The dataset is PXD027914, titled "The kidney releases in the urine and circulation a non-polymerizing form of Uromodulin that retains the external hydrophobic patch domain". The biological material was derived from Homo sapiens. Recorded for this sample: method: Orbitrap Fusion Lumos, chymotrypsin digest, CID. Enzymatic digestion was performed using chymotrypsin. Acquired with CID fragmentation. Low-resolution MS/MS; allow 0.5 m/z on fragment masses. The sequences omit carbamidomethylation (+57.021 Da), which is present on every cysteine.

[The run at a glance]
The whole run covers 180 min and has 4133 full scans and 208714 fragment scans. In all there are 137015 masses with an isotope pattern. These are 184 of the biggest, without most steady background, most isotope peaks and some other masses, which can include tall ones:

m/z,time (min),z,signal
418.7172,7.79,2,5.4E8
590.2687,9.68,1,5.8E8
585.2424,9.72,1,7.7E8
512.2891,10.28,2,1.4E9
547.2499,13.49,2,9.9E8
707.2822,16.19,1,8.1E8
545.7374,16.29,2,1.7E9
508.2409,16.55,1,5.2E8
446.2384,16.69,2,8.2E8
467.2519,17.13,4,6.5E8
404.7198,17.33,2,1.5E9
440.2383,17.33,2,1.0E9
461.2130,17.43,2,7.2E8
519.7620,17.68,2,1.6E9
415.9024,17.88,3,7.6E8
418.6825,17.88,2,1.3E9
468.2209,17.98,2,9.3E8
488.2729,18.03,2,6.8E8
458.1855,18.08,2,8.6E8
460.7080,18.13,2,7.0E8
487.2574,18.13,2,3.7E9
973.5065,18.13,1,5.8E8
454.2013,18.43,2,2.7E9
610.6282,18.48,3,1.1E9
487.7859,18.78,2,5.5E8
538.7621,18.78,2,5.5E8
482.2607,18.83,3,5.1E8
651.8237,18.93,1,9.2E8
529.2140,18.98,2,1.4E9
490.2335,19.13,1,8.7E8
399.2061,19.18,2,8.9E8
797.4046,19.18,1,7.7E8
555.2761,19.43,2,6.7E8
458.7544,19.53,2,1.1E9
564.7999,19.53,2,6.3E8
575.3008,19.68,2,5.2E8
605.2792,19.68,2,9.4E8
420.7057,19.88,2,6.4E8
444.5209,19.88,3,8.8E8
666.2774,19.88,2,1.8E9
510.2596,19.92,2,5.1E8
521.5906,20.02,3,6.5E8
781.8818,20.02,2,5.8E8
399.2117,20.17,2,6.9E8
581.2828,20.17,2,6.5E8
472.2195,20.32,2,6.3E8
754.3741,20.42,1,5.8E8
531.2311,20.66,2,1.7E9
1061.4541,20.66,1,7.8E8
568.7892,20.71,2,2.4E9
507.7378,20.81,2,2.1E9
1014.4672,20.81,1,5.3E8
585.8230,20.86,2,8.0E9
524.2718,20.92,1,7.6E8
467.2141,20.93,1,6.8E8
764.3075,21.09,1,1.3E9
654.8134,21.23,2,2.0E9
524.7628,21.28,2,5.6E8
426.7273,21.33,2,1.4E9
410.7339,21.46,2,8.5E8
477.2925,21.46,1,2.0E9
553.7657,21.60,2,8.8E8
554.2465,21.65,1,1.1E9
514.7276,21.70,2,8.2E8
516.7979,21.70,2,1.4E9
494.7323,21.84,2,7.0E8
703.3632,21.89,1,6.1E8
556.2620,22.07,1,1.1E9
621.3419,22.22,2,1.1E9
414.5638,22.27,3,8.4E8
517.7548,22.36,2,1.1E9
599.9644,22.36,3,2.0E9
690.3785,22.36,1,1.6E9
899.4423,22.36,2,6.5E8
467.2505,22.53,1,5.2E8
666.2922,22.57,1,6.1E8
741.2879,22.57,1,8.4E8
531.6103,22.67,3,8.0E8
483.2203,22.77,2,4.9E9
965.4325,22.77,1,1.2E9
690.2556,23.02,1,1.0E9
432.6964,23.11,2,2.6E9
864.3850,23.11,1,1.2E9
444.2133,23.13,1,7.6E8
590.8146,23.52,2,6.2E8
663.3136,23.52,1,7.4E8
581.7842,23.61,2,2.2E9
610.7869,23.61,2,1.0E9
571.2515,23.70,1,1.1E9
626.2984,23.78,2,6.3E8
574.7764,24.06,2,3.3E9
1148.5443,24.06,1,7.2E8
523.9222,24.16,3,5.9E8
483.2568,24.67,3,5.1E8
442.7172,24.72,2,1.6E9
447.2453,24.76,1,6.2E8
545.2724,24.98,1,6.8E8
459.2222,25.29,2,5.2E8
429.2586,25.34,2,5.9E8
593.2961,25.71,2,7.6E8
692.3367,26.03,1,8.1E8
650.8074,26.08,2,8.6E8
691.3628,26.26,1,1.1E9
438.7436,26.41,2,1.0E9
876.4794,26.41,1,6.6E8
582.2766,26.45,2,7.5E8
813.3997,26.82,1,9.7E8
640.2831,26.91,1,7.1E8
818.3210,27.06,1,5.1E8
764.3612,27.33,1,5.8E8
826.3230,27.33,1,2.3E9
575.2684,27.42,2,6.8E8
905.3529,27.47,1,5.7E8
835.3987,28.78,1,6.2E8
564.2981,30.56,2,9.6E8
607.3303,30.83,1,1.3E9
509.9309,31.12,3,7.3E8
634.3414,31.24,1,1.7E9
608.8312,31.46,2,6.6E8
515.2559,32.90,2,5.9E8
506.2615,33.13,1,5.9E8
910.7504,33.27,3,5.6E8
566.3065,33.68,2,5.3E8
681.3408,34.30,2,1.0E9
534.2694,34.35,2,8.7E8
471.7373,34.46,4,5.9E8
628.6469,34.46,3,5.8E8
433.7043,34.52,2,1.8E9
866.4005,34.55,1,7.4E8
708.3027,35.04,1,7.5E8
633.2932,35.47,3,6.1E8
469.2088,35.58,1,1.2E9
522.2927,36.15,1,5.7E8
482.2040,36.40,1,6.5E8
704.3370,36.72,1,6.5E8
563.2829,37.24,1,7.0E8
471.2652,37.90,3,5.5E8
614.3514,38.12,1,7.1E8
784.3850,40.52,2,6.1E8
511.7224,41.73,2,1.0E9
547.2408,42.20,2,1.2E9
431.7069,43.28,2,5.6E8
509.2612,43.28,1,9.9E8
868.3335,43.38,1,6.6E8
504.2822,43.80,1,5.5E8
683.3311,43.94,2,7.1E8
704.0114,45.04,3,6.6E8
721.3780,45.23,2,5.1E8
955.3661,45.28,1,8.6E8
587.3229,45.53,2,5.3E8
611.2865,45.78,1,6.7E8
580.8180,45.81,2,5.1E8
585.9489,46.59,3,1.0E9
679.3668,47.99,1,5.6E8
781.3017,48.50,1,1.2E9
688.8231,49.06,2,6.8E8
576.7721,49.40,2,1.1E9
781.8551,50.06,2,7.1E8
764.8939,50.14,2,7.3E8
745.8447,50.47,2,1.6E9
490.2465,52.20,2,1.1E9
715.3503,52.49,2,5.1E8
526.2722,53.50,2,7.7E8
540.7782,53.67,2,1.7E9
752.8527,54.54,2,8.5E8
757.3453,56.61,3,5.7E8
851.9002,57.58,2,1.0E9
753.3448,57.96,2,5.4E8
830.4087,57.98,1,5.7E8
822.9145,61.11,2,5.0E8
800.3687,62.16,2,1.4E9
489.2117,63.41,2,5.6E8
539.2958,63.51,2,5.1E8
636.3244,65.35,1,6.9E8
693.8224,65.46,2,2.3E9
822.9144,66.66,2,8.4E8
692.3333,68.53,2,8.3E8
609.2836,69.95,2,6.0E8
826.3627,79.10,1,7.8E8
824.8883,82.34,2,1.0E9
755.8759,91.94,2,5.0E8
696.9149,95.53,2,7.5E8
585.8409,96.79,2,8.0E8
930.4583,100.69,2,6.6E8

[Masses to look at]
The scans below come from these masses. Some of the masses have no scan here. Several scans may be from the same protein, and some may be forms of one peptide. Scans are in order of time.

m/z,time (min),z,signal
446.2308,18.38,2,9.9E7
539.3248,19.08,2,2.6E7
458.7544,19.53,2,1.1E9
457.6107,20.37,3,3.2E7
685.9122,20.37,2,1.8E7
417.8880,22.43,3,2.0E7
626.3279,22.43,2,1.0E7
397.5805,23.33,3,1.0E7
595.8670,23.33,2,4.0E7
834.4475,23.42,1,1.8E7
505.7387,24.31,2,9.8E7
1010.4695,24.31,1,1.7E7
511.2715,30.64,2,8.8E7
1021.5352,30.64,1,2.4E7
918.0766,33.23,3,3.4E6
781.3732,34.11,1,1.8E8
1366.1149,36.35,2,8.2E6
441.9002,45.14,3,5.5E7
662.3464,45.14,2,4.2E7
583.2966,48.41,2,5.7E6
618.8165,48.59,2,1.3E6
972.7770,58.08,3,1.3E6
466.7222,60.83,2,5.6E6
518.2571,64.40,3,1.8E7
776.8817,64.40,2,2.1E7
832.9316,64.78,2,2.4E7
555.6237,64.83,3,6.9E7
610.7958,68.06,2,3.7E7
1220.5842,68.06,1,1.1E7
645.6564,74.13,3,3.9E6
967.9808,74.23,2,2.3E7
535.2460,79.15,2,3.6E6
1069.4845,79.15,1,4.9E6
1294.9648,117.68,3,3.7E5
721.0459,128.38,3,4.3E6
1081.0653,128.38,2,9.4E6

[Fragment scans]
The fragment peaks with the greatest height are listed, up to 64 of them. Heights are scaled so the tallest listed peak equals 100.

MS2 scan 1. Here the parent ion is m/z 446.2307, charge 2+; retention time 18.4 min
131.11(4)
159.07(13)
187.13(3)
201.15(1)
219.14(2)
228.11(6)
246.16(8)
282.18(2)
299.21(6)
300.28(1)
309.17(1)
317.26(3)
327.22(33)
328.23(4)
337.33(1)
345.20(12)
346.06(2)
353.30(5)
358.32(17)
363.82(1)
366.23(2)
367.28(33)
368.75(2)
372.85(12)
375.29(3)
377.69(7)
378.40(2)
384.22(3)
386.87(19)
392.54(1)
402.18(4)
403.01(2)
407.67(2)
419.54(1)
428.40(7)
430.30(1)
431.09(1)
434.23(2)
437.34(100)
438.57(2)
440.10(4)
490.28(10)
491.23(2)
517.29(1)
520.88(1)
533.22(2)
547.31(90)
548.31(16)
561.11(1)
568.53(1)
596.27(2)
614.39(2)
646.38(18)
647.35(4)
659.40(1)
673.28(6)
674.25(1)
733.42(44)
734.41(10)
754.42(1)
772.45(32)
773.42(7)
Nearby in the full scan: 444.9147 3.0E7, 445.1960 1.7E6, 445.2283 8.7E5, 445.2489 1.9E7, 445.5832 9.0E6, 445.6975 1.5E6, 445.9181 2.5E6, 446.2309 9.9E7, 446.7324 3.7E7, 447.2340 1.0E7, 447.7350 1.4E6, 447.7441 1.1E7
Proposed peptide: SASVGDRVT
Confidence: 0.99
Protein: Immunoglobulin kappa light chain (P0DOX7) (or a close relative)
Peak annotations: 219.14 y2; 375.29 y3; 490.28 y4; 547.31 y5; 646.38 y6; 733.42 y7; 367.28 y7++; 159.07 b2; 246.16 b3; 345.20 b4; 402.18 b5; 673.28 b7; 772.45 b8; 386.87 b8++; 228.11 b3-H2O; 327.22 b4-H2O; 384.22 b5-H2O; 131.11 a2; 317.26 a4; 358.32 y3-NH3 or y7-H2O++; 437.34 parent-H2O++; 491.23 y4 isotope; 548.31 y5 isotope; 647.35 y6 isotope; 674.25 b7 isotope; 734.41 y7 isotope; 773.42 b8 isotope

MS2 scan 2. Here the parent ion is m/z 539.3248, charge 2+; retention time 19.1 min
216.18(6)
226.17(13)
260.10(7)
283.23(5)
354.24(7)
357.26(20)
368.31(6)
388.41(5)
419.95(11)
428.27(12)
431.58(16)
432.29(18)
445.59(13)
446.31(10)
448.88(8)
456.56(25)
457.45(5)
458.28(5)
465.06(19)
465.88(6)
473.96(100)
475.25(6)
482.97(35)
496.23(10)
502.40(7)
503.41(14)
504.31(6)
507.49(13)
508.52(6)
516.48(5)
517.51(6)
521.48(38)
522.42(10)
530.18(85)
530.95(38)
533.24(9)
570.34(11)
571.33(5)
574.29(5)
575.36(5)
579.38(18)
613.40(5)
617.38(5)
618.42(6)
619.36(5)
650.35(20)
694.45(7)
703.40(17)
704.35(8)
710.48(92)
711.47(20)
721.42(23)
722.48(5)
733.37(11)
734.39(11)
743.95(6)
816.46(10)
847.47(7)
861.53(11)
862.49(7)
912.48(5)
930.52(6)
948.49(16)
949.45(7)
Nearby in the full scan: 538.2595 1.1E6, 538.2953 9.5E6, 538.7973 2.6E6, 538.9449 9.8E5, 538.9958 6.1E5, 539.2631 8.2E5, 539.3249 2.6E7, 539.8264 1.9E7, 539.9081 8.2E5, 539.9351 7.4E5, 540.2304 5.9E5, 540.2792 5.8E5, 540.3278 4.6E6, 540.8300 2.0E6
Proposed peptide: [Gln->pyro-Glu]-QQKPGKAPKL
Confidence: 0.99
Protein: Immunoglobulin kappa light chain (P0DOX7) (or a close relative)
Peak annotations: 260.10 y2; 357.26 y3; 428.27 y4; 613.40 y6; 710.48 y7; 419.95 y8++; 368.31 b3; 650.35 b6; 721.42 b7; 473.96 b9++; 703.40 b7-H2O; 530.18 parent-H2O++; 711.47 y7 isotope; 722.48 b7 isotope

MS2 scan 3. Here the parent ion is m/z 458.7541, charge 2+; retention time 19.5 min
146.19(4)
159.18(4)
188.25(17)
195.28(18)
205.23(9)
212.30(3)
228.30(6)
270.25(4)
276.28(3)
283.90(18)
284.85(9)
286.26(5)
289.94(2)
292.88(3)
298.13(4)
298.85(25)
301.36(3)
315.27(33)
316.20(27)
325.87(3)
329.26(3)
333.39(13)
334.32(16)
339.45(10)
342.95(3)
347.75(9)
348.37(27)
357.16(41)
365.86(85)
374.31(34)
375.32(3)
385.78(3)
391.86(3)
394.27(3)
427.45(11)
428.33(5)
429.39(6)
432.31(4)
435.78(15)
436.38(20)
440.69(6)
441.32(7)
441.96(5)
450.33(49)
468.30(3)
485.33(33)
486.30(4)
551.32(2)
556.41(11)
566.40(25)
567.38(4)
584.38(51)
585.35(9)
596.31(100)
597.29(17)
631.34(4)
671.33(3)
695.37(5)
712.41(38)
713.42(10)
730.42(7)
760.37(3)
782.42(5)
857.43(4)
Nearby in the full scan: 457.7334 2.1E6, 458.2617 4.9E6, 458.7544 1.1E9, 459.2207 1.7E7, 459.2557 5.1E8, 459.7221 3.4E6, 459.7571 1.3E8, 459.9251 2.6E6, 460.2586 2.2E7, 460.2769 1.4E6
Proposed peptide: REAKVQW
Confidence: 0.99
Protein: Immunoglobulin kappa light chain (P0DOX7) (or a close relative)
Peak annotations: 205.23 y1; 432.31 y3; 631.34 y5; 760.37 y6; 286.26 b2; 357.16 b3; 485.33 b4; 584.38 b5; 712.41 b6; 468.30 b4-NH3; 566.40 b5-H2O; 695.37 b6-NH3; 329.26 a3; 556.41 a5; 159.18 imm(W); 486.30 b4 isotope; 585.35 b5 isotope; 713.42 b6 isotope

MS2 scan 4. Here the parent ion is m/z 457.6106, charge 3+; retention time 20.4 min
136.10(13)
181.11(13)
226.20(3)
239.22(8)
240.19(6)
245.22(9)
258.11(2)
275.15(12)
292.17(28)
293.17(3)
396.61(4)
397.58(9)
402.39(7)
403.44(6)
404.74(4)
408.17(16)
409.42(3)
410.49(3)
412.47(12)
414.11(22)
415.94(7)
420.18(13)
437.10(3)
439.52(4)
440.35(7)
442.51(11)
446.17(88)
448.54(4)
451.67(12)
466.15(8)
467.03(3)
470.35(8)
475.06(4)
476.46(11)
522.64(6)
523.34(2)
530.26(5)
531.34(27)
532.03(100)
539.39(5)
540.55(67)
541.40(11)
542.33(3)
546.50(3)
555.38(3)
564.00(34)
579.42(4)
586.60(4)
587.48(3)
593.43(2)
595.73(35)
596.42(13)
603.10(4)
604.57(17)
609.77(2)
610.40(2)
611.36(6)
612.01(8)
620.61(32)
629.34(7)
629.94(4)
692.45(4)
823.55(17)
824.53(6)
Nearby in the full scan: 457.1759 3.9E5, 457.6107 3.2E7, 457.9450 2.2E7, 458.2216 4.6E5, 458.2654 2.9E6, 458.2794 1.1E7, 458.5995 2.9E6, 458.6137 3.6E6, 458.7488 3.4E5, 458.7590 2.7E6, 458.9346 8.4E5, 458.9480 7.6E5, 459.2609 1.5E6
Proposed peptide: YQQKPGKAPKLL
Confidence: 0.99
Protein: Immunoglobulin kappa light chain (P0DOX7) (or a close relative)
Peak annotations: 245.22 y2; 470.35 y4; 541.40 y5; 823.55 y8; 412.47 y8++; 476.46 y9++; 540.55 y10++; 604.57 y11++; 292.17 b2; 420.18 b3; 415.94 b7++; 564.00 b10++; 620.61 b11++; 414.11 b11+++; 523.34 y5-H2O; 530.26 b4-H2O; 442.51 b8-H2O++; 531.34 b4-NH3 or y10-H2O++; 136.10 imm(Y); 542.33 y5 isotope; 824.53 y8 isotope

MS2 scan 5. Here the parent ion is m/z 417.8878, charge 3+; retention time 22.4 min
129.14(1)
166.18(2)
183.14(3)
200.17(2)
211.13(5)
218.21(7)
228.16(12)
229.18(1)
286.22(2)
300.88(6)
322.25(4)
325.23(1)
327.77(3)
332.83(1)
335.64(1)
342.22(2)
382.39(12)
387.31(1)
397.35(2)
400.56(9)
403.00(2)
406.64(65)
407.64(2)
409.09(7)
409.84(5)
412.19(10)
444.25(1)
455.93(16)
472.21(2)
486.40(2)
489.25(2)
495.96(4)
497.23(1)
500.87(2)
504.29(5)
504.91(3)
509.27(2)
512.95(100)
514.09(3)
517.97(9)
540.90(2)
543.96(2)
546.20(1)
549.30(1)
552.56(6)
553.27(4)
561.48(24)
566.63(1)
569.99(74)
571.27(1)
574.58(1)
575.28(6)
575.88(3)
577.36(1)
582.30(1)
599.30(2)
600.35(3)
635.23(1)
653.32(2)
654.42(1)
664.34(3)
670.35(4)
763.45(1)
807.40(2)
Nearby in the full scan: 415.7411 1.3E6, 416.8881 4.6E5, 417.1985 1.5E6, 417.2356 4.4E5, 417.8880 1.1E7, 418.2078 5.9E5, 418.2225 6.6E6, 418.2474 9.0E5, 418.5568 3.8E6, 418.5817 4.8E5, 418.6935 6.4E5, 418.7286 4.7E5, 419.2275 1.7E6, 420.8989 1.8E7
Proposed peptide: LNNFYPREAK
Confidence: 0.99
Protein: Immunoglobulin kappa light chain (P0DOX7) (or a close relative)
Peak annotations: 218.21 y2; 600.35 y5; 300.88 y5++; 382.39 y6++; 455.93 y7++; 512.95 y8++; 569.99 y9++; 228.16 b2; 342.22 b3; 517.97 b8++; 553.27 b9++; 211.13 b2-NH3; 412.19 parent-H2O+++

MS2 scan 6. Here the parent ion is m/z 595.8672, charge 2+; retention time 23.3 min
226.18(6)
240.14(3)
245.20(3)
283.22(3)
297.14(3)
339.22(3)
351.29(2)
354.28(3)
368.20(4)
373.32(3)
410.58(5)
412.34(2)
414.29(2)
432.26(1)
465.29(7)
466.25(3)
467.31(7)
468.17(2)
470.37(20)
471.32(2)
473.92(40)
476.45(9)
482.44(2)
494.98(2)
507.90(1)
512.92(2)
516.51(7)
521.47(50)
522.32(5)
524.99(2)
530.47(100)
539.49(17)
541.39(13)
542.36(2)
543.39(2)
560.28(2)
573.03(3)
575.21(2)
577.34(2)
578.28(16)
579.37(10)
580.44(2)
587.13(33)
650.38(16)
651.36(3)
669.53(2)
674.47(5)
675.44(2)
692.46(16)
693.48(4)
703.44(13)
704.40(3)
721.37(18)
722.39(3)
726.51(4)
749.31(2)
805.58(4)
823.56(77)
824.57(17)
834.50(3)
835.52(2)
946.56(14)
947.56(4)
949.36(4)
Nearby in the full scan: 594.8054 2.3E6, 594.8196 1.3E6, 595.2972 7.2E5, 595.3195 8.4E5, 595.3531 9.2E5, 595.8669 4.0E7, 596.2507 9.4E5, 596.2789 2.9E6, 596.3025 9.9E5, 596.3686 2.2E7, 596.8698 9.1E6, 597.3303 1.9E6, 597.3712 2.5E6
Relative to scan 2, this peptide measures about 113.08 Da heavier. Shared peaks include scan 2's b3, b6, b7 and b9++. Moved by the same mass: that scan's y2 to 373.32 (y3 here), y3 to 470.37 (y4 here), y4 to 541.39 (y5 here), y6 to 726.51 (y7 here), y7 to 823.56 (y8 here).
Proposed peptide: [Gln->pyro-Glu]-QQKPGKAPKLL
Confidence: 0.99
Protein: Immunoglobulin kappa light chain (P0DOX7) (or a close relative)
Peak annotations: 245.20 y2; 373.32 y3; 470.37 y4; 541.39 y5; 669.53 y6; 726.51 y7; 823.56 y8; 476.45 y9++; 240.14 b2; 368.20 b3; 465.29 b4; 522.32 b5; 650.38 b6; 721.37 b7; 946.56 b9; 473.92 b9++; 530.47 b10++; 805.58 y8-H2O; 351.29 b3-NH3; 703.44 b7-H2O; 521.47 b10-H2O++; 587.13 parent-H2O++; 466.25 b4 isotope; 471.32 y4 isotope; 542.36 y5 isotope; 651.36 b6 isotope; 722.39 b7 isotope; 824.57 y8 isotope; 947.56 b9 isotope

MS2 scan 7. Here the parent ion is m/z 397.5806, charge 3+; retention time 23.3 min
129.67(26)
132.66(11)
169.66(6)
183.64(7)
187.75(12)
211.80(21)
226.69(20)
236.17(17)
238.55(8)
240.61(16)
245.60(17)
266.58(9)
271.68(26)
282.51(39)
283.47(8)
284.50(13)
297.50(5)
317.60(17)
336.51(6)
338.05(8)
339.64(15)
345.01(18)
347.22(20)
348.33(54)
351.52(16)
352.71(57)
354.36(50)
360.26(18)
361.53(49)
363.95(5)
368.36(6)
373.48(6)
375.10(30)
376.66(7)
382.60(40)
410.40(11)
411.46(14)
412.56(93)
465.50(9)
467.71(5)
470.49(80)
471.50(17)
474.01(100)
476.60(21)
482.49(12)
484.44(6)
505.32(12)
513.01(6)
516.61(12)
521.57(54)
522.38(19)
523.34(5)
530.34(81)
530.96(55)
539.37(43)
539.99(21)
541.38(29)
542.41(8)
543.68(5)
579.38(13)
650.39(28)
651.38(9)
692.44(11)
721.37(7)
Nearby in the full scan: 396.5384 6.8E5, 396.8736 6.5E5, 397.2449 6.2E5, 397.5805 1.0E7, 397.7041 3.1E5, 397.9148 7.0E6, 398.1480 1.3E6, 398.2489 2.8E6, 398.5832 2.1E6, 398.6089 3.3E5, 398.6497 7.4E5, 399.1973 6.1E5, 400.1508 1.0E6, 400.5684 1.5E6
Same neutral mass as scan 6, in a different charge state and at about the same time. Recurring here: scan 6's b6, b7, b9++, b10++, y3, y4, y5 and y9++.
Proposed peptide: [Gln->pyro-Glu]-QQKPGKAPKLL
Confidence: 0.99
Protein: Immunoglobulin kappa light chain (P0DOX7) (or a close relative)
Peak annotations: 373.48 y3; 470.49 y4; 541.38 y5; 363.95 y7++; 412.56 y8++; 476.60 y9++; 368.36 b3; 650.39 b6; 721.37 b7; 361.53 b7++; 474.01 b9++; 530.34 b10++; 521.57 b10-H2O++; 471.50 y4 isotope; 542.41 y5 isotope; 651.38 b6 isotope

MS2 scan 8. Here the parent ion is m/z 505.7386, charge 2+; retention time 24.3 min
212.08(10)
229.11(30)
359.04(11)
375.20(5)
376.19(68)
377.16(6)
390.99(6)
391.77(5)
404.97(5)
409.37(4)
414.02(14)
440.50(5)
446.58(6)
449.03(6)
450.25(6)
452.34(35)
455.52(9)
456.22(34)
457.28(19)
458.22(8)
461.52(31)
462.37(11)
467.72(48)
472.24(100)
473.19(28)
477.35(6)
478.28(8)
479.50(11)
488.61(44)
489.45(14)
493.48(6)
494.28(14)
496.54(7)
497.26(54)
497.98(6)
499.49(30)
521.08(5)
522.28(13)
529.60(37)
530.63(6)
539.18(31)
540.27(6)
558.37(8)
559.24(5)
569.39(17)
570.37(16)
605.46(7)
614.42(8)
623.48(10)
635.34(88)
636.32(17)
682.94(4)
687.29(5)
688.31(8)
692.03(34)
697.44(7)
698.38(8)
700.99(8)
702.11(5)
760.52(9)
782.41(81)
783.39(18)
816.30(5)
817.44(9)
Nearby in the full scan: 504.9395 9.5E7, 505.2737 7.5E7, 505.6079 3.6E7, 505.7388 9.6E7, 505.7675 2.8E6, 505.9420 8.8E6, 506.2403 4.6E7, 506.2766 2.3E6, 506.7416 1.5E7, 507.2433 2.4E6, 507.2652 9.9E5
Proposed peptide: NNFYPREA
Confidence: 0.99
Protein: Immunoglobulin kappa light chain (P0DOX7) (or a close relative)
Peak annotations: 375.20 y3; 472.24 y4; 635.34 y5; 782.41 y6; 229.11 b2; 376.19 b3; 539.18 b4; 636.32 b5; 212.08 b2-NH3; 522.28 b4-NH3; 377.16 b3 isotope; 473.19 y4 isotope; 540.27 b4 isotope; 783.39 y6 isotope

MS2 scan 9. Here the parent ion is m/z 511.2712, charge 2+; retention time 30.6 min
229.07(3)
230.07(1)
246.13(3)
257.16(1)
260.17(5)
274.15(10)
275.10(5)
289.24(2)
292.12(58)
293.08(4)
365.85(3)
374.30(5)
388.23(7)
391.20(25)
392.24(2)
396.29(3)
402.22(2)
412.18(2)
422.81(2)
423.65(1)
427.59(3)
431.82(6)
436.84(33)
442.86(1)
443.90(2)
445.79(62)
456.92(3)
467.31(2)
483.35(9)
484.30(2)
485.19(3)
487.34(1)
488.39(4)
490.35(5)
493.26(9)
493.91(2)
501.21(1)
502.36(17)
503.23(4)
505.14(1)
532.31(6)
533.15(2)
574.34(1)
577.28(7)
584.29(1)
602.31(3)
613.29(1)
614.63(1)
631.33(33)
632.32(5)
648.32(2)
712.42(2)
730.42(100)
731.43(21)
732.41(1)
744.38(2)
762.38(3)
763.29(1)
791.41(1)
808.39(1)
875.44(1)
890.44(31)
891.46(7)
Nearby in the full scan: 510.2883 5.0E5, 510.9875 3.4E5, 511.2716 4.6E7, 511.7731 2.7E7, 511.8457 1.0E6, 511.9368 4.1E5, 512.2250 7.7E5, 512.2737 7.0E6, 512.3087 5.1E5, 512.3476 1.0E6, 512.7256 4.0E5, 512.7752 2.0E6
Proposed peptide: KSGTASVVCL
Confidence: 0.98
Protein: Immunoglobulin kappa light chain (P0DOX7) (or a close relative)
Peak annotations: 292.12 y2; 391.20 y3; 490.35 y4; 577.28 y5; 648.32 y6; 374.30 b4; 532.31 b6; 631.33 b7; 730.42 b8; 890.44 b9; 445.79 b9++; 274.15 y2-H2O; 502.36 parent-H2O++; 392.24 y3 isotope; 533.15 b6 isotope; 632.32 b7 isotope; 891.46 b9 isotope

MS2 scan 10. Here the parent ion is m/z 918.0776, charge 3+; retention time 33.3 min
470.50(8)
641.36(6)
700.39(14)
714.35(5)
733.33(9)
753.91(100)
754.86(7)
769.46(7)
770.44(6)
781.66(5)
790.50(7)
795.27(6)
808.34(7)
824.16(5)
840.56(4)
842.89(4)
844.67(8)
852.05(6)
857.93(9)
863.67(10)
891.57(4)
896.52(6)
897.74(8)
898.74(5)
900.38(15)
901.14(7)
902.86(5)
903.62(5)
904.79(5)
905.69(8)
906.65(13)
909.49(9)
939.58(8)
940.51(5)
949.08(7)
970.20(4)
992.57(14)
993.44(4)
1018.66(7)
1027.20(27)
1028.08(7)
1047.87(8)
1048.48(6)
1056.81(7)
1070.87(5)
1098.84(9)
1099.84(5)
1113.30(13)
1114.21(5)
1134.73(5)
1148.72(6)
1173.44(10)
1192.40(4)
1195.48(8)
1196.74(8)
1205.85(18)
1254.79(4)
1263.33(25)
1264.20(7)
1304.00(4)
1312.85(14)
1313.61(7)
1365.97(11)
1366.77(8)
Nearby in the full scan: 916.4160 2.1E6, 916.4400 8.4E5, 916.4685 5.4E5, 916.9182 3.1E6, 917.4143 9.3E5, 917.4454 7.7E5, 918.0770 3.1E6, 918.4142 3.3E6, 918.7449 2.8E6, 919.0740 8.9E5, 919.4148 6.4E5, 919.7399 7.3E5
Proposed peptide: KVDNALQSGNSQESVTEQDSKDSTY plus a sodium ion in place of a proton (+21.982 Da), site not determined
Confidence: 0.90
Protein: Immunoglobulin kappa light chain (P0DOX7) (or a close relative)
Peak annotations: 700.39 y6; 1173.44 y10; 863.67 y15++; 949.08 y17++; 992.57 y18++; 1113.30 y20++; 1148.72 y21++; 1205.85 y22++; 1263.33 y23++; 1312.85 y24++; 641.36 b6; 769.46 b7; 790.50 b15++; 905.69 b17++; 1027.20 b19++; 1134.73 b21++; 857.93 b24+++

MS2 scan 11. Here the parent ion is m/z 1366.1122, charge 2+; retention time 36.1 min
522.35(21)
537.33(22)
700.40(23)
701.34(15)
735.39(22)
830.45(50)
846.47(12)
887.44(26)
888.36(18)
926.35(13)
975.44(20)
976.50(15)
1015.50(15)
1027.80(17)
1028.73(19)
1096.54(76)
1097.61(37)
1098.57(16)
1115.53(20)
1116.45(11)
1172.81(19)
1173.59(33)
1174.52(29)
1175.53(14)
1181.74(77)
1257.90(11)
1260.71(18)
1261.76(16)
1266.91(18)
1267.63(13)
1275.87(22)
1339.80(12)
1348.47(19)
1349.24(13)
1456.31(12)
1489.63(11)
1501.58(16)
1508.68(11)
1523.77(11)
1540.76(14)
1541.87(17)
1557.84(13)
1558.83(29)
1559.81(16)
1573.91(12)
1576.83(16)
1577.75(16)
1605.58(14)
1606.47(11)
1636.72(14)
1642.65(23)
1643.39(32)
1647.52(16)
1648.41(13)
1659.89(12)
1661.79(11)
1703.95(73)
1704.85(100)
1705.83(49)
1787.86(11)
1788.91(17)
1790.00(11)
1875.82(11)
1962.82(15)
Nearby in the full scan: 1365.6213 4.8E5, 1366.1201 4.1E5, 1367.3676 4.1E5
Proposed peptide: KVDNALQSGN[Deamidated]SQESVTEQDSKDSTY
Confidence: 0.80
Alternative assignments: something else (prob. 0.20)
Protein: Immunoglobulin kappa light chain (P0DOX7) (or a close relative), if the peptide is right
Peak annotations: 700.40 y6; 1173.59 y10; 1703.95 y15; 1875.82 y17; 1962.82 y18; 1028.73 b10; 1115.53 b11; 1558.83 b15; 1659.89 b16; 830.45 b16++; 1788.91 b17; 1181.74 b22++; 1275.87 b24++; 1540.76 b15-H2O; 1541.87 b15-NH3; 1116.45 b11 isotope; 1174.52 y10 isotope; 1559.81 b15 isotope; 1790.00 b17 isotope

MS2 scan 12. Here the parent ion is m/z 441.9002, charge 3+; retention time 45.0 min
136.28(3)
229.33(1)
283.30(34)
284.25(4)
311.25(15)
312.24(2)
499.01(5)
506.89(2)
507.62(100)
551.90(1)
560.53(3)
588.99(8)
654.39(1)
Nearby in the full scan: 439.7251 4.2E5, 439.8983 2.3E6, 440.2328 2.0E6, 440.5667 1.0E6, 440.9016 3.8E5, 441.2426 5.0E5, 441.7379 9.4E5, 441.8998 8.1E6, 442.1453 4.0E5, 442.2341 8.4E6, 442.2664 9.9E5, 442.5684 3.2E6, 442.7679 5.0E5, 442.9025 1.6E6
Proposed peptide: FYPREAKVQW
Confidence: 0.85
Alternative assignments: something else (prob. 0.15)
Protein: Immunoglobulin kappa light chain (P0DOX7) (or a close relative)
Peak annotations: 507.62 y8++; 588.99 y9++; 311.25 b2; 136.28 imm(Y)

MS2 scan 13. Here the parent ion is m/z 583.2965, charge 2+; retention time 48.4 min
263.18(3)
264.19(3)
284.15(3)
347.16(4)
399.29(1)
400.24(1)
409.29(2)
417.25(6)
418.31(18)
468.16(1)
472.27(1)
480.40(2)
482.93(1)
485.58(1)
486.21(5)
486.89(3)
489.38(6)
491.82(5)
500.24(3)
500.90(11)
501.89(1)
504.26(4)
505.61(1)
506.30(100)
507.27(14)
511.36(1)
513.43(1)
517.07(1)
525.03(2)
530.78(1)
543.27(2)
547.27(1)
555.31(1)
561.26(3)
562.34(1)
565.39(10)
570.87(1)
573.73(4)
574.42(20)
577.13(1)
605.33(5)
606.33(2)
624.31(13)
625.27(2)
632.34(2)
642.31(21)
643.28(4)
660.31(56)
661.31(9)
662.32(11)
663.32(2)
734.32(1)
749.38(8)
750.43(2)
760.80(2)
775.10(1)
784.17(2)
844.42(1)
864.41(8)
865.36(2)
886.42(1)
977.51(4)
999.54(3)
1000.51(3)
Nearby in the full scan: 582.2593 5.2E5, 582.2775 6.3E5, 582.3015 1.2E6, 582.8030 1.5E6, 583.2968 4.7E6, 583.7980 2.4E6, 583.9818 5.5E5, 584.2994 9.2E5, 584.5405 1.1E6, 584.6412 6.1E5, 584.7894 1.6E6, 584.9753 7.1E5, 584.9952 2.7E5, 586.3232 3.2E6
Proposed peptide: SSLESGVPSRF
Confidence: 0.99
Protein: Immunoglobulin kappa light chain (P0DOX7) (or a close relative)
Peak annotations: 506.30 y4; 605.33 y5; 662.32 y6; 749.38 y7; 417.25 b4; 504.26 b5; 561.26 b6; 660.31 b7; 1000.51 b10; 500.90 b10++; 486.21 b5-H2O; 642.31 b7-H2O; 632.34 a7; 574.42 parent-H2O++; 507.27 y4 isotope; 562.34 b6 isotope; 606.33 y5 isotope; 643.28 b7-H2O isotope; 661.31 b7 isotope; 663.32 y6 isotope; 750.43 y7 isotope

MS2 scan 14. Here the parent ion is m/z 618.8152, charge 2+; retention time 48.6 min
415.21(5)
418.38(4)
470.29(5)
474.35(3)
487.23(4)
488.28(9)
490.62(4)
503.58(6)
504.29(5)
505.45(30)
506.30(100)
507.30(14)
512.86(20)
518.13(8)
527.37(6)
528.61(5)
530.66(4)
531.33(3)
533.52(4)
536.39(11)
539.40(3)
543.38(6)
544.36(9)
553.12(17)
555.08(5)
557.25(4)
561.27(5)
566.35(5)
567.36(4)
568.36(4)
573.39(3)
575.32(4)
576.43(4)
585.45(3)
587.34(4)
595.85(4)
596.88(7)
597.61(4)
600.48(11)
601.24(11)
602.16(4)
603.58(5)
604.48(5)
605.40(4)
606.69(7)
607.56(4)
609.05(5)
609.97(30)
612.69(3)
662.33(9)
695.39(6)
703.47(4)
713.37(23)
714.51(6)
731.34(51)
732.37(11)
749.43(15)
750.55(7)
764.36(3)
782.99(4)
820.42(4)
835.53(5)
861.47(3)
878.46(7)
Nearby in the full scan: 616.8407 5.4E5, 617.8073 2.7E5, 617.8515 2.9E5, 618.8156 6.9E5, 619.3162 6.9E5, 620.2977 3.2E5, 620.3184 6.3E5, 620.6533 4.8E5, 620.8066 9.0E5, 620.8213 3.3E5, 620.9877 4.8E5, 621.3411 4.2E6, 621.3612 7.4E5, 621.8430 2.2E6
Against scan 13, the neutral mass is about 71.04 Da heavier. The peaks in common include that scan's y4, y5, y6 and y7. Moved by the same mass, divided by the ion's charge: that scan's b4 to 488.28 (b5 here), b5 to 575.32 (b6 here), b7 to 731.34 (b8 here), b10++ to 536.39 (b11++ here).
Proposed peptide: ASSLESGVPSRF
Confidence: 0.99
Protein: Immunoglobulin kappa light chain (P0DOX7) (or a close relative)
Peak annotations: 506.30 y4; 605.40 y5; 662.33 y6; 749.43 y7; 878.46 y8; 488.28 b5; 575.32 b6; 731.34 b8; 536.39 b11++; 587.34 y5-H2O; 861.47 y8-NH3; 470.29 b5-H2O; 557.25 b6-H2O; 713.37 b8-H2O; 609.97 parent-H2O++; 507.30 y4 isotope; 714.51 b8-H2O isotope; 750.55 y7 isotope

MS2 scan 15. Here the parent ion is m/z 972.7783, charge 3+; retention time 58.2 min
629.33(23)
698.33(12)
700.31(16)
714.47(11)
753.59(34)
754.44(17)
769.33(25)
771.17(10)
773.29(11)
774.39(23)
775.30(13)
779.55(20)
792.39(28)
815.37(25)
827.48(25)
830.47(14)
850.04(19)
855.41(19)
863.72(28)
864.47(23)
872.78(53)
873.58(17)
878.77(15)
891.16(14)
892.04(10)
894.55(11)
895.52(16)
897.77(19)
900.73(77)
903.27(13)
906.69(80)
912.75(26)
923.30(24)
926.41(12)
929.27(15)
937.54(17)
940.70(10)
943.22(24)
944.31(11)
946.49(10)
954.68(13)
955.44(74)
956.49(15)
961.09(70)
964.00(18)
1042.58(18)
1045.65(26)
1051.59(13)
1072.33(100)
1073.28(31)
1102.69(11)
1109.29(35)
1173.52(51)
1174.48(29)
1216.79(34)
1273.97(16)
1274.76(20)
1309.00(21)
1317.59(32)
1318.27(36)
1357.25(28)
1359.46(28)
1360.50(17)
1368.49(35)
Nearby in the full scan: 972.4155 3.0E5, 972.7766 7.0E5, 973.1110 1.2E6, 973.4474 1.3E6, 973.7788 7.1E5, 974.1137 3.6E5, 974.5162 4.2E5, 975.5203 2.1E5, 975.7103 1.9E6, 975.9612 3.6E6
Compared with scan 10, the neutral mass is about 164.10 Da heavier. The peaks in common include scan 10's y6 and y10. Shifted by that mass, divided by the ion's charge: scan 10's b15++ to 872.78 (b16++ here), b19++ to 1109.29 (b20++ here), b21++ to 1216.79 (b22++ here).
Proposed peptide: WKVDNALQSGNSQESVTEQDSKDSTY
Confidence: 0.99
Protein: Immunoglobulin kappa light chain (P0DOX7) (or a close relative)
Peak annotations: 700.31 y6; 815.37 y7; 1072.33 y9; 1173.52 y10; 1045.65 y19++; 827.48 b7; 955.44 b8; 779.55 b14++; 872.78 b16++; 1051.59 b19++; 1109.29 b20++; 1216.79 b22++; 1273.97 b23++; 1317.59 b24++; 1368.49 b25++; 1042.58 b9 or b19-H2O++; 956.49 b8 isotope; 1073.28 y9 isotope; 1174.48 y10 isotope

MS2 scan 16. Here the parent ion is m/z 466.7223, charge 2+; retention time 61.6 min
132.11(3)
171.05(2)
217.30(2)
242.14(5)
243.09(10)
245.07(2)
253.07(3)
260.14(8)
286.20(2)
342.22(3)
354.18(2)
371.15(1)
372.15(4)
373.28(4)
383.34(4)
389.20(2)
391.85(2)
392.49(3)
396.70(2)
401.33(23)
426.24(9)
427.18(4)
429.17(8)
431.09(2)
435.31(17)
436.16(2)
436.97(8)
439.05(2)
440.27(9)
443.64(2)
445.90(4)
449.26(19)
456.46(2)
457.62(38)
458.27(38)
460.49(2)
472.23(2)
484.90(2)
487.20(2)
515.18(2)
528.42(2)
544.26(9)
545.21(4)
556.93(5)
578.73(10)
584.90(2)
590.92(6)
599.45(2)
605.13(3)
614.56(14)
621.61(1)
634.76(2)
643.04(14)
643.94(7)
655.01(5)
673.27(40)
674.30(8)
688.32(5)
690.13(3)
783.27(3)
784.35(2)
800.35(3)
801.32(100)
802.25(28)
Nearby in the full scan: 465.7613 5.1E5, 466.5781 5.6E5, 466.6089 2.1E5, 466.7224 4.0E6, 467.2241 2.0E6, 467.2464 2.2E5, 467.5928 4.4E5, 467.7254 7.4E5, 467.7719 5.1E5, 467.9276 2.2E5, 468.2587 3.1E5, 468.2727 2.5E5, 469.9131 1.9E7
Proposed peptide: FPPSDEQL
Confidence: 0.99
Protein: Immunoglobulin kappa light chain (P0DOX7) (or a close relative)
Peak annotations: 132.11 y1; 260.14 y2; 389.20 y3; 688.32 y6; 342.22 b3; 429.17 b4; 544.26 b5; 673.27 b6; 801.32 b7; 242.14 y2-H2O; 243.09 y2-NH3; 372.15 y3-NH3; 487.20 y4-NH3; 783.27 b7-H2O; 457.62 parent-H2O++; 545.21 b5 isotope; 674.30 b6 isotope; 802.25 b7 isotope

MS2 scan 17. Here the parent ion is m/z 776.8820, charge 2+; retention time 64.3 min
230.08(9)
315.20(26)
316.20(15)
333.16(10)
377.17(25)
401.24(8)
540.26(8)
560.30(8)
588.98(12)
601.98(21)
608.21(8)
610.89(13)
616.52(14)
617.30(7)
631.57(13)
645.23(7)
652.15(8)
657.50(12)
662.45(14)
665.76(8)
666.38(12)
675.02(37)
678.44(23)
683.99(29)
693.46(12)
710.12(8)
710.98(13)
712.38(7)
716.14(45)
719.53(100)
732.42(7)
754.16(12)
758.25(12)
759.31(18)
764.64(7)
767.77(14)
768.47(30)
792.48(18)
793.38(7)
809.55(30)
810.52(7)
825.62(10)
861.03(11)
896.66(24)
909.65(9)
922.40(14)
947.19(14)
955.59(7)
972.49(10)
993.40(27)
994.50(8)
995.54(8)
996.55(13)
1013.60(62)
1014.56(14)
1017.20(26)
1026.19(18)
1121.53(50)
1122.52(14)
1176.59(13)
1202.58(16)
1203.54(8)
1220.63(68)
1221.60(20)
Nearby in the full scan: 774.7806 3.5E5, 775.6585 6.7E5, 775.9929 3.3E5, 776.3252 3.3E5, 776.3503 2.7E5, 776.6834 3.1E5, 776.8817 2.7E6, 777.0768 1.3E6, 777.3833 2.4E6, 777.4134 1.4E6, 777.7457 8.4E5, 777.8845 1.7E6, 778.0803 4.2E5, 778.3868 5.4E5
Against scan 3, the neutral mass is about 636.26 Da heavier. Moved by the same mass: that scan's b2 to 922.40 (b7 here), b3 to 993.40 (b8 here), b4 to 1121.53 (b9 here), b5 to 1220.63 (b10 here).
Proposed peptide: N[Deamidated]NFYPREAKVQW
Confidence: 0.85
Alternative assignments: NN[Deamidated]FYPREAKVQW (prob. 0.15)
Protein: Immunoglobulin kappa light chain (P0DOX7) (or a close relative)
Peak annotations, assuming the first: 333.16 y2; 560.30 y4; 1013.60 y8; 1176.59 y9; 588.98 y9++; 662.45 y10++; 719.53 y11++; 230.08 b2; 377.17 b3; 540.26 b4; 793.38 b6; 922.40 b7; 993.40 b8; 1121.53 b9; 1220.63 b10; 675.02 b11++; 315.20 y2-H2O; 996.55 y8-NH3; 1202.58 b10-H2O; 767.77 parent-H2O++; 994.50 b8 isotope; 1014.56 y8 isotope; 1122.52 b9 isotope; 1221.60 b10 isotope

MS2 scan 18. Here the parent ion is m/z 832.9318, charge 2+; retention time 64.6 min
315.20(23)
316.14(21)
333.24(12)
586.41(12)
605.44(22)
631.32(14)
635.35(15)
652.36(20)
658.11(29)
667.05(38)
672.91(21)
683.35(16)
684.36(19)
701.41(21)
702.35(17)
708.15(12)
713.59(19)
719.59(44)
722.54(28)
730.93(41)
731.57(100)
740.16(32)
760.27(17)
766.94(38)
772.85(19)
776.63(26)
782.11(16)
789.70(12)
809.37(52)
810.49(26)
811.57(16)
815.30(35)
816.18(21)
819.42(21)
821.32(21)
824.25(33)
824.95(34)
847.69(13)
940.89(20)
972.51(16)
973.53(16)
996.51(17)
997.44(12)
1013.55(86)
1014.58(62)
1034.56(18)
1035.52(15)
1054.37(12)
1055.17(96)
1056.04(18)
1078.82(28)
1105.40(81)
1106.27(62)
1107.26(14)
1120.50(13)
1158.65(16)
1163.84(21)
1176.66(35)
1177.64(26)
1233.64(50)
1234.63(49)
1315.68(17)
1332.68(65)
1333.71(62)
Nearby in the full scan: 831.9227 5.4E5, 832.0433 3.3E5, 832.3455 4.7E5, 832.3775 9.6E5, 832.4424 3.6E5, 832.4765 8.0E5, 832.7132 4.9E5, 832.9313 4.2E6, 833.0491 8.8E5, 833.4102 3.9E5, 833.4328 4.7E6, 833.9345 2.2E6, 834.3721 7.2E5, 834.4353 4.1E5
Compared with scan 5, this peptide measures about 413.21 Da heavier. Shifted by that mass, divided by the ion's charge: scan 5's y2 to 631.32 (y5 here), y5 to 1013.55 (y8 here), y8++ to 719.59 (y11++ here), y9++ to 776.63 (y12++ here).
Proposed peptide: LNNFYPREAKVQW
Confidence: 0.99
Protein: Immunoglobulin kappa light chain (P0DOX7) (or a close relative)
Peak annotations: 333.24 y2; 631.32 y5; 760.27 y6; 1013.55 y8; 1176.66 y9; 719.59 y11++; 776.63 y12++; 652.36 b5; 1034.56 b8; 1105.40 b9; 1233.64 b10; 1332.68 b11; 667.05 b11++; 730.93 b12++; 315.20 y2-H2O; 996.51 y8-NH3; 1158.65 y9-H2O; 635.35 b5-NH3; 1315.68 b11-NH3; 824.25 parent-H2O++; 997.44 y8-NH3 isotope; 1014.58 y8 isotope; 1035.52 b8 isotope; 1106.27 b9 isotope; 1177.64 y9 isotope; 1333.71 b11 isotope

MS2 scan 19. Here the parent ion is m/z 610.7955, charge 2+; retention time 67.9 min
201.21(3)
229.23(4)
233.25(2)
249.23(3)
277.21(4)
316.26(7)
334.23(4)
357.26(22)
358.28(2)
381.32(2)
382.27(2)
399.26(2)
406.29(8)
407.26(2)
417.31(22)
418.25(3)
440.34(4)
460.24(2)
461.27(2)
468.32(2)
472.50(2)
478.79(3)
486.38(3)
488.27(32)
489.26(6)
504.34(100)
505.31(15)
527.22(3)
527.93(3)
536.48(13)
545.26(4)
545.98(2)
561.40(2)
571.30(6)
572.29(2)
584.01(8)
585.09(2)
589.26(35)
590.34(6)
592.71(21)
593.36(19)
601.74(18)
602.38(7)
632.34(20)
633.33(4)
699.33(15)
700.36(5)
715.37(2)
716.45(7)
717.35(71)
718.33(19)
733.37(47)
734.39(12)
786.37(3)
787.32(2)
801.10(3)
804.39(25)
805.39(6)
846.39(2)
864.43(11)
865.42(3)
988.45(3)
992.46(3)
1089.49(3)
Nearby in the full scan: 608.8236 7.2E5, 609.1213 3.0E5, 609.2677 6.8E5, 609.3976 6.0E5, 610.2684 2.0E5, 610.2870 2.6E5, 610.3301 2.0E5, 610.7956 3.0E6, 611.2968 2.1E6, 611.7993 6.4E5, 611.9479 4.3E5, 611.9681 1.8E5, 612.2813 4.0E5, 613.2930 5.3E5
Proposed peptide: DIQMTQSPSTL
Confidence: 0.99
Protein: Immunoglobulin kappa light chain (P0DOX7) (or a close relative)
Peak annotations: 233.25 y2; 417.31 y4; 504.34 y5; 632.34 y6; 733.37 y7; 864.43 y8; 992.46 y9; 229.23 b2; 357.26 b3; 488.27 b4; 589.26 b5; 717.35 b6; 804.39 b7; 988.45 b9; 1089.49 b10; 399.26 y4-H2O; 486.38 y5-H2O; 715.37 y7-H2O; 716.45 y7-NH3; 846.39 y8-H2O; 571.30 b5-H2O; 699.33 b6-H2O; 786.37 b7-H2O; 201.21 a2; 561.40 a5; 601.74 parent-H2O++; 358.28 b3 isotope; 418.25 y4 isotope; 489.26 b4 isotope; 505.31 y5 isotope; 590.34 b5 isotope; 633.33 y6 isotope; 718.33 b6 isotope; 734.39 y7 isotope; 805.39 b7 isotope; 865.42 y8 isotope

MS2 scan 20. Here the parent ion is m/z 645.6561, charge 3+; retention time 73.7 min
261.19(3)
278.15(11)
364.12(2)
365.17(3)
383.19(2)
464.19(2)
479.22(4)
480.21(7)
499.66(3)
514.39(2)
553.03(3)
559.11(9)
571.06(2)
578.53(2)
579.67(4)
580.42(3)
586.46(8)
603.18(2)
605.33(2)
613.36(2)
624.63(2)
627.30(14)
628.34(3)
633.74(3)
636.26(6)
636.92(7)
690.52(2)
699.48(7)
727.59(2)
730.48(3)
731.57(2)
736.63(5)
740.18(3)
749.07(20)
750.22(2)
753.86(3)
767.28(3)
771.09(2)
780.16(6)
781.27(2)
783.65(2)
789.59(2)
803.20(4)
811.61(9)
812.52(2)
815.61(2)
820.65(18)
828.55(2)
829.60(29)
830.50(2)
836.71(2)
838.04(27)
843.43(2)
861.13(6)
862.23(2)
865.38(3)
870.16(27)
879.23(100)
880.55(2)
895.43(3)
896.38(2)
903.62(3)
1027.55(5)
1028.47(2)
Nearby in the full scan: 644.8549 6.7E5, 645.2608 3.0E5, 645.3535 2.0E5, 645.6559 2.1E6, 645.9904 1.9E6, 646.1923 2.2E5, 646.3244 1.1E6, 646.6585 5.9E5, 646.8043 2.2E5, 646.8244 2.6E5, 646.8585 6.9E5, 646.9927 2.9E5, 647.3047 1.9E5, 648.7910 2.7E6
Proposed peptide: IFPPSDEQLKSGTASVVC
Confidence: 0.90
Protein: Immunoglobulin kappa light chain (P0DOX7) (or a close relative)
Peak annotations: 278.15 y2; 464.19 y4; 636.26 y6; 789.59 y15++; 838.04 y16++; 261.19 b2; 1027.55 b9; 829.60 b16++; 879.23 b17++; 820.65 b16-H2O++; 870.16 b17-H2O++; 1028.47 b9 isotope

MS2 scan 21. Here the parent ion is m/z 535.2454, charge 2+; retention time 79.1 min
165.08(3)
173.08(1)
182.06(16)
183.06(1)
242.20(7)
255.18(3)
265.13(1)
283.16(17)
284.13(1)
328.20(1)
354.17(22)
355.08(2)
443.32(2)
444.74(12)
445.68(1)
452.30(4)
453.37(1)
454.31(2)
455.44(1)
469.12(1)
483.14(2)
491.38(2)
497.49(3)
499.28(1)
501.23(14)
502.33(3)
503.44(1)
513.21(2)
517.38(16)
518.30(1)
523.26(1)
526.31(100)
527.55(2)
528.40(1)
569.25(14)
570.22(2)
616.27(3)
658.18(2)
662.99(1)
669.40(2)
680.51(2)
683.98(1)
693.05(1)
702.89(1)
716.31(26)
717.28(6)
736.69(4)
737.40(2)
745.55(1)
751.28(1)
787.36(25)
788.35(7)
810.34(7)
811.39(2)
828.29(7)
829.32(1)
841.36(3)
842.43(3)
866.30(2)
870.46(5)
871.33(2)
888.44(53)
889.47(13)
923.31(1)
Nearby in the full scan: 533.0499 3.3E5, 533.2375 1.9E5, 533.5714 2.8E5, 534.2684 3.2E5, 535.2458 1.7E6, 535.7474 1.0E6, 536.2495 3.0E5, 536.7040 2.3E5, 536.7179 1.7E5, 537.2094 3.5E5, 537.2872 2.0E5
Proposed peptide: LQPDDFATY
Confidence: 0.99
Protein: Immunoglobulin kappa light chain (P0DOX7) (or a close relative)
Peak annotations: 182.06 y1; 283.16 y2; 354.17 y3; 501.23 y4; 616.27 y5; 828.29 y7; 242.20 b2; 569.25 b5; 716.31 b6; 787.36 b7; 888.44 b8; 165.08 y1-NH3; 810.34 y7-H2O; 870.46 b8-H2O; 526.31 parent-H2O++; 355.08 y3 isotope; 502.33 y4 isotope; 570.22 b5 isotope; 717.28 b6 isotope; 788.35 b7 isotope; 811.39 y7-H2O isotope; 829.32 y7 isotope; 889.47 b8 isotope

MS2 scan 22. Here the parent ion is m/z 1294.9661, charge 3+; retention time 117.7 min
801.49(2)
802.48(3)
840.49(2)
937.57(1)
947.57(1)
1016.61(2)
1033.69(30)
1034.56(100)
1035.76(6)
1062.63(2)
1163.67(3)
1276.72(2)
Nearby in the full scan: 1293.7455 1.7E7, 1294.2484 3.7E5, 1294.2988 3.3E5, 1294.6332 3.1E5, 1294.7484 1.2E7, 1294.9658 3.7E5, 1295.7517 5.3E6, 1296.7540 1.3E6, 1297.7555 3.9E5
Proposed peptide: DIQMTQSPSTLSASVGDRVTITCRASQSIN[Deamidated]TWLAW selected as M+1
Confidence: 0.30
Alternative assignments: DIQMTQ[Deamidated]SPSTLSASVGDRVTITCRASQSINTWLAW selected as M+1 (prob. 0.10); DIQ[Deamidated]MTQSPSTLSASVGDRVTITCRASQSINTWLAW selected as M+1 (prob. 0.10); DIQMTQSPSTLSASVGDRVTITCRASQ[Deamidated]SINTWLAW selected as M+1 (prob. 0.05); something else (prob. 0.45)
Protein: Immunoglobulin kappa light chain (P0DOX7), if the peptide is right
Peak annotations, assuming the first: 802.48 b16++

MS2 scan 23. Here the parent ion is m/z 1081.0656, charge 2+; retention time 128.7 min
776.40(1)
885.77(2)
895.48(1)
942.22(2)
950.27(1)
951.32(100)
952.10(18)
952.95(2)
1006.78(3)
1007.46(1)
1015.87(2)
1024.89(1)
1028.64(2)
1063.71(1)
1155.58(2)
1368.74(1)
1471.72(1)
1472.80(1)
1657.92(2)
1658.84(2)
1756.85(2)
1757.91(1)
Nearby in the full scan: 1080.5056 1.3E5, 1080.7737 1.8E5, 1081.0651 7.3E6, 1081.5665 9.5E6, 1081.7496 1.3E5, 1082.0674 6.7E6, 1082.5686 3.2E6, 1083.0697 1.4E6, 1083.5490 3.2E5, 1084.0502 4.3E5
Proposed peptide: IFPPSDEQLKSGTASVVCLL
Confidence: 0.90
Protein: Immunoglobulin kappa light chain (P0DOX7) (or a close relative)
Peak annotations: 951.32 y18++; 1155.58 b10; 1471.72 b14; 1657.92 b16; 1756.85 b17; 942.22 y18-H2O++; 1472.80 b14 isotope; 1658.84 b16 isotope; 1757.91 b17 isotope

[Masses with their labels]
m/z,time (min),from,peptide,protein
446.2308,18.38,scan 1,SASVGDRVT,Immunoglobulin kappa light chain (P0DOX7) (or a close relative)
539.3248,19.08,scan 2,[Gln->pyro-Glu]-QQKPGKAPKL,Immunoglobulin kappa light chain (P0DOX7) (or a close relative)
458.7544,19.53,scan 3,REAKVQW,Immunoglobulin kappa light chain (P0DOX7) (or a close relative)
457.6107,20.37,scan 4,YQQKPGKAPKLL,Immunoglobulin kappa light chain (P0DOX7) (or a close relative)
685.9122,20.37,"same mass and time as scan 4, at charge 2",YQQKPGKAPKLL,Immunoglobulin kappa light chain (P0DOX7) (or a close relative)
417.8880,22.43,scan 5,LNNFYPREAK,Immunoglobulin kappa light chain (P0DOX7) (or a close relative)
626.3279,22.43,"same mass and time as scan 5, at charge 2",LNNFYPREAK,Immunoglobulin kappa light chain (P0DOX7) (or a close relative)
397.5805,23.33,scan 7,[Gln->pyro-Glu]-QQKPGKAPKLL,Immunoglobulin kappa light chain (P0DOX7) (or a close relative)
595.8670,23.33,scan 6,[Gln->pyro-Glu]-QQKPGKAPKLL,Immunoglobulin kappa light chain (P0DOX7) (or a close relative)
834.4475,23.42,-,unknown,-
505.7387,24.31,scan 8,NNFYPREA,Immunoglobulin kappa light chain (P0DOX7) (or a close relative)
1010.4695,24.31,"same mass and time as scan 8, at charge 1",NNFYPREA,Immunoglobulin kappa light chain (P0DOX7) (or a close relative)
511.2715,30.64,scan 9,KSGTASVVCL,Immunoglobulin kappa light chain (P0DOX7) (or a close relative)
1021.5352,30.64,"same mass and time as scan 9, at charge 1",KSGTASVVCL,Immunoglobulin kappa light chain (P0DOX7) (or a close relative)
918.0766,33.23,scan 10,KVDNALQSGNSQESVTEQDSKDSTY with a sodium ion in place of a proton (+21.982 Da) (unlocalised),Immunoglobulin kappa light chain (P0DOX7) (or a close relative)
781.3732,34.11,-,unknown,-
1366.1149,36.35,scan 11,KVDNALQSGN[Deamidated]SQESVTEQDSKDSTY (uncertain),"Immunoglobulin kappa light chain (P0DOX7) (or a close relative), if the peptide is right"
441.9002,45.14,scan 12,FYPREAKVQW,Immunoglobulin kappa light chain (P0DOX7) (or a close relative)
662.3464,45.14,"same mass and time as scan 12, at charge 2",FYPREAKVQW,Immunoglobulin kappa light chain (P0DOX7) (or a close relative)
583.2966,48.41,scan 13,SSLESGVPSRF,Immunoglobulin kappa light chain (P0DOX7) (or a close relative)
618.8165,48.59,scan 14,ASSLESGVPSRF,Immunoglobulin kappa light chain (P0DOX7) (or a close relative)
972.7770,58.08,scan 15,WKVDNALQSGNSQESVTEQDSKDSTY,Immunoglobulin kappa light chain (P0DOX7) (or a close relative)
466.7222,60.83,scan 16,FPPSDEQL,Immunoglobulin kappa light chain (P0DOX7) (or a close relative)
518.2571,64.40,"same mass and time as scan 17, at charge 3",N[Deamidated]NFYPREAKVQW (site uncertain),Immunoglobulin kappa light chain (P0DOX7) (or a close relative)
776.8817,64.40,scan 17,N[Deamidated]NFYPREAKVQW (site uncertain),Immunoglobulin kappa light chain (P0DOX7) (or a close relative)
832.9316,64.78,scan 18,LNNFYPREAKVQW,Immunoglobulin kappa light chain (P0DOX7) (or a close relative)
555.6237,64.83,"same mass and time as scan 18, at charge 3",LNNFYPREAKVQW,Immunoglobulin kappa light chain (P0DOX7) (or a close relative)
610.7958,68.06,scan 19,DIQMTQSPSTL,Immunoglobulin kappa light chain (P0DOX7) (or a close relative)
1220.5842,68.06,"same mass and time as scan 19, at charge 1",DIQMTQSPSTL,Immunoglobulin kappa light chain (P0DOX7) (or a close relative)
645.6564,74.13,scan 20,IFPPSDEQLKSGTASVVC,Immunoglobulin kappa light chain (P0DOX7) (or a close relative)
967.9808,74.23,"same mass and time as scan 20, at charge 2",IFPPSDEQLKSGTASVVC,Immunoglobulin kappa light chain (P0DOX7) (or a close relative)
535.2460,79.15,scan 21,LQPDDFATY,Immunoglobulin kappa light chain (P0DOX7) (or a close relative)
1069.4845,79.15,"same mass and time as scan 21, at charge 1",LQPDDFATY,Immunoglobulin kappa light chain (P0DOX7) (or a close relative)
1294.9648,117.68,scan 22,DIQMTQSPSTLSASVGDRVTITCRASQSIN[Deamidated]TWLAW selected as M+1 (only a guess),"Immunoglobulin kappa light chain (P0DOX7), if the peptide is right"
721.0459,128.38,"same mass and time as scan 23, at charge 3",IFPPSDEQLKSGTASVVCLL,Immunoglobulin kappa light chain (P0DOX7) (or a close relative)
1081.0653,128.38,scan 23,IFPPSDEQLKSGTASVVCLL,Immunoglobulin kappa light chain (P0DOX7) (or a close relative)

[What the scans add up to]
- Scans 1, 2, 3, 4, 5, 6, 7, 8, 9, 10, 12, 13, 14, 15, 16, 17, 18, 19, 20, 21 and 23: 20 peptides of Immunoglobulin kappa light chain (P0DOX7). These scans cover residues 1-20, 36-47, 51-62, 78-86 and 117-173 of its 214 residues. Each could also come from a close relative. Scans 11 and 22 may belong here too.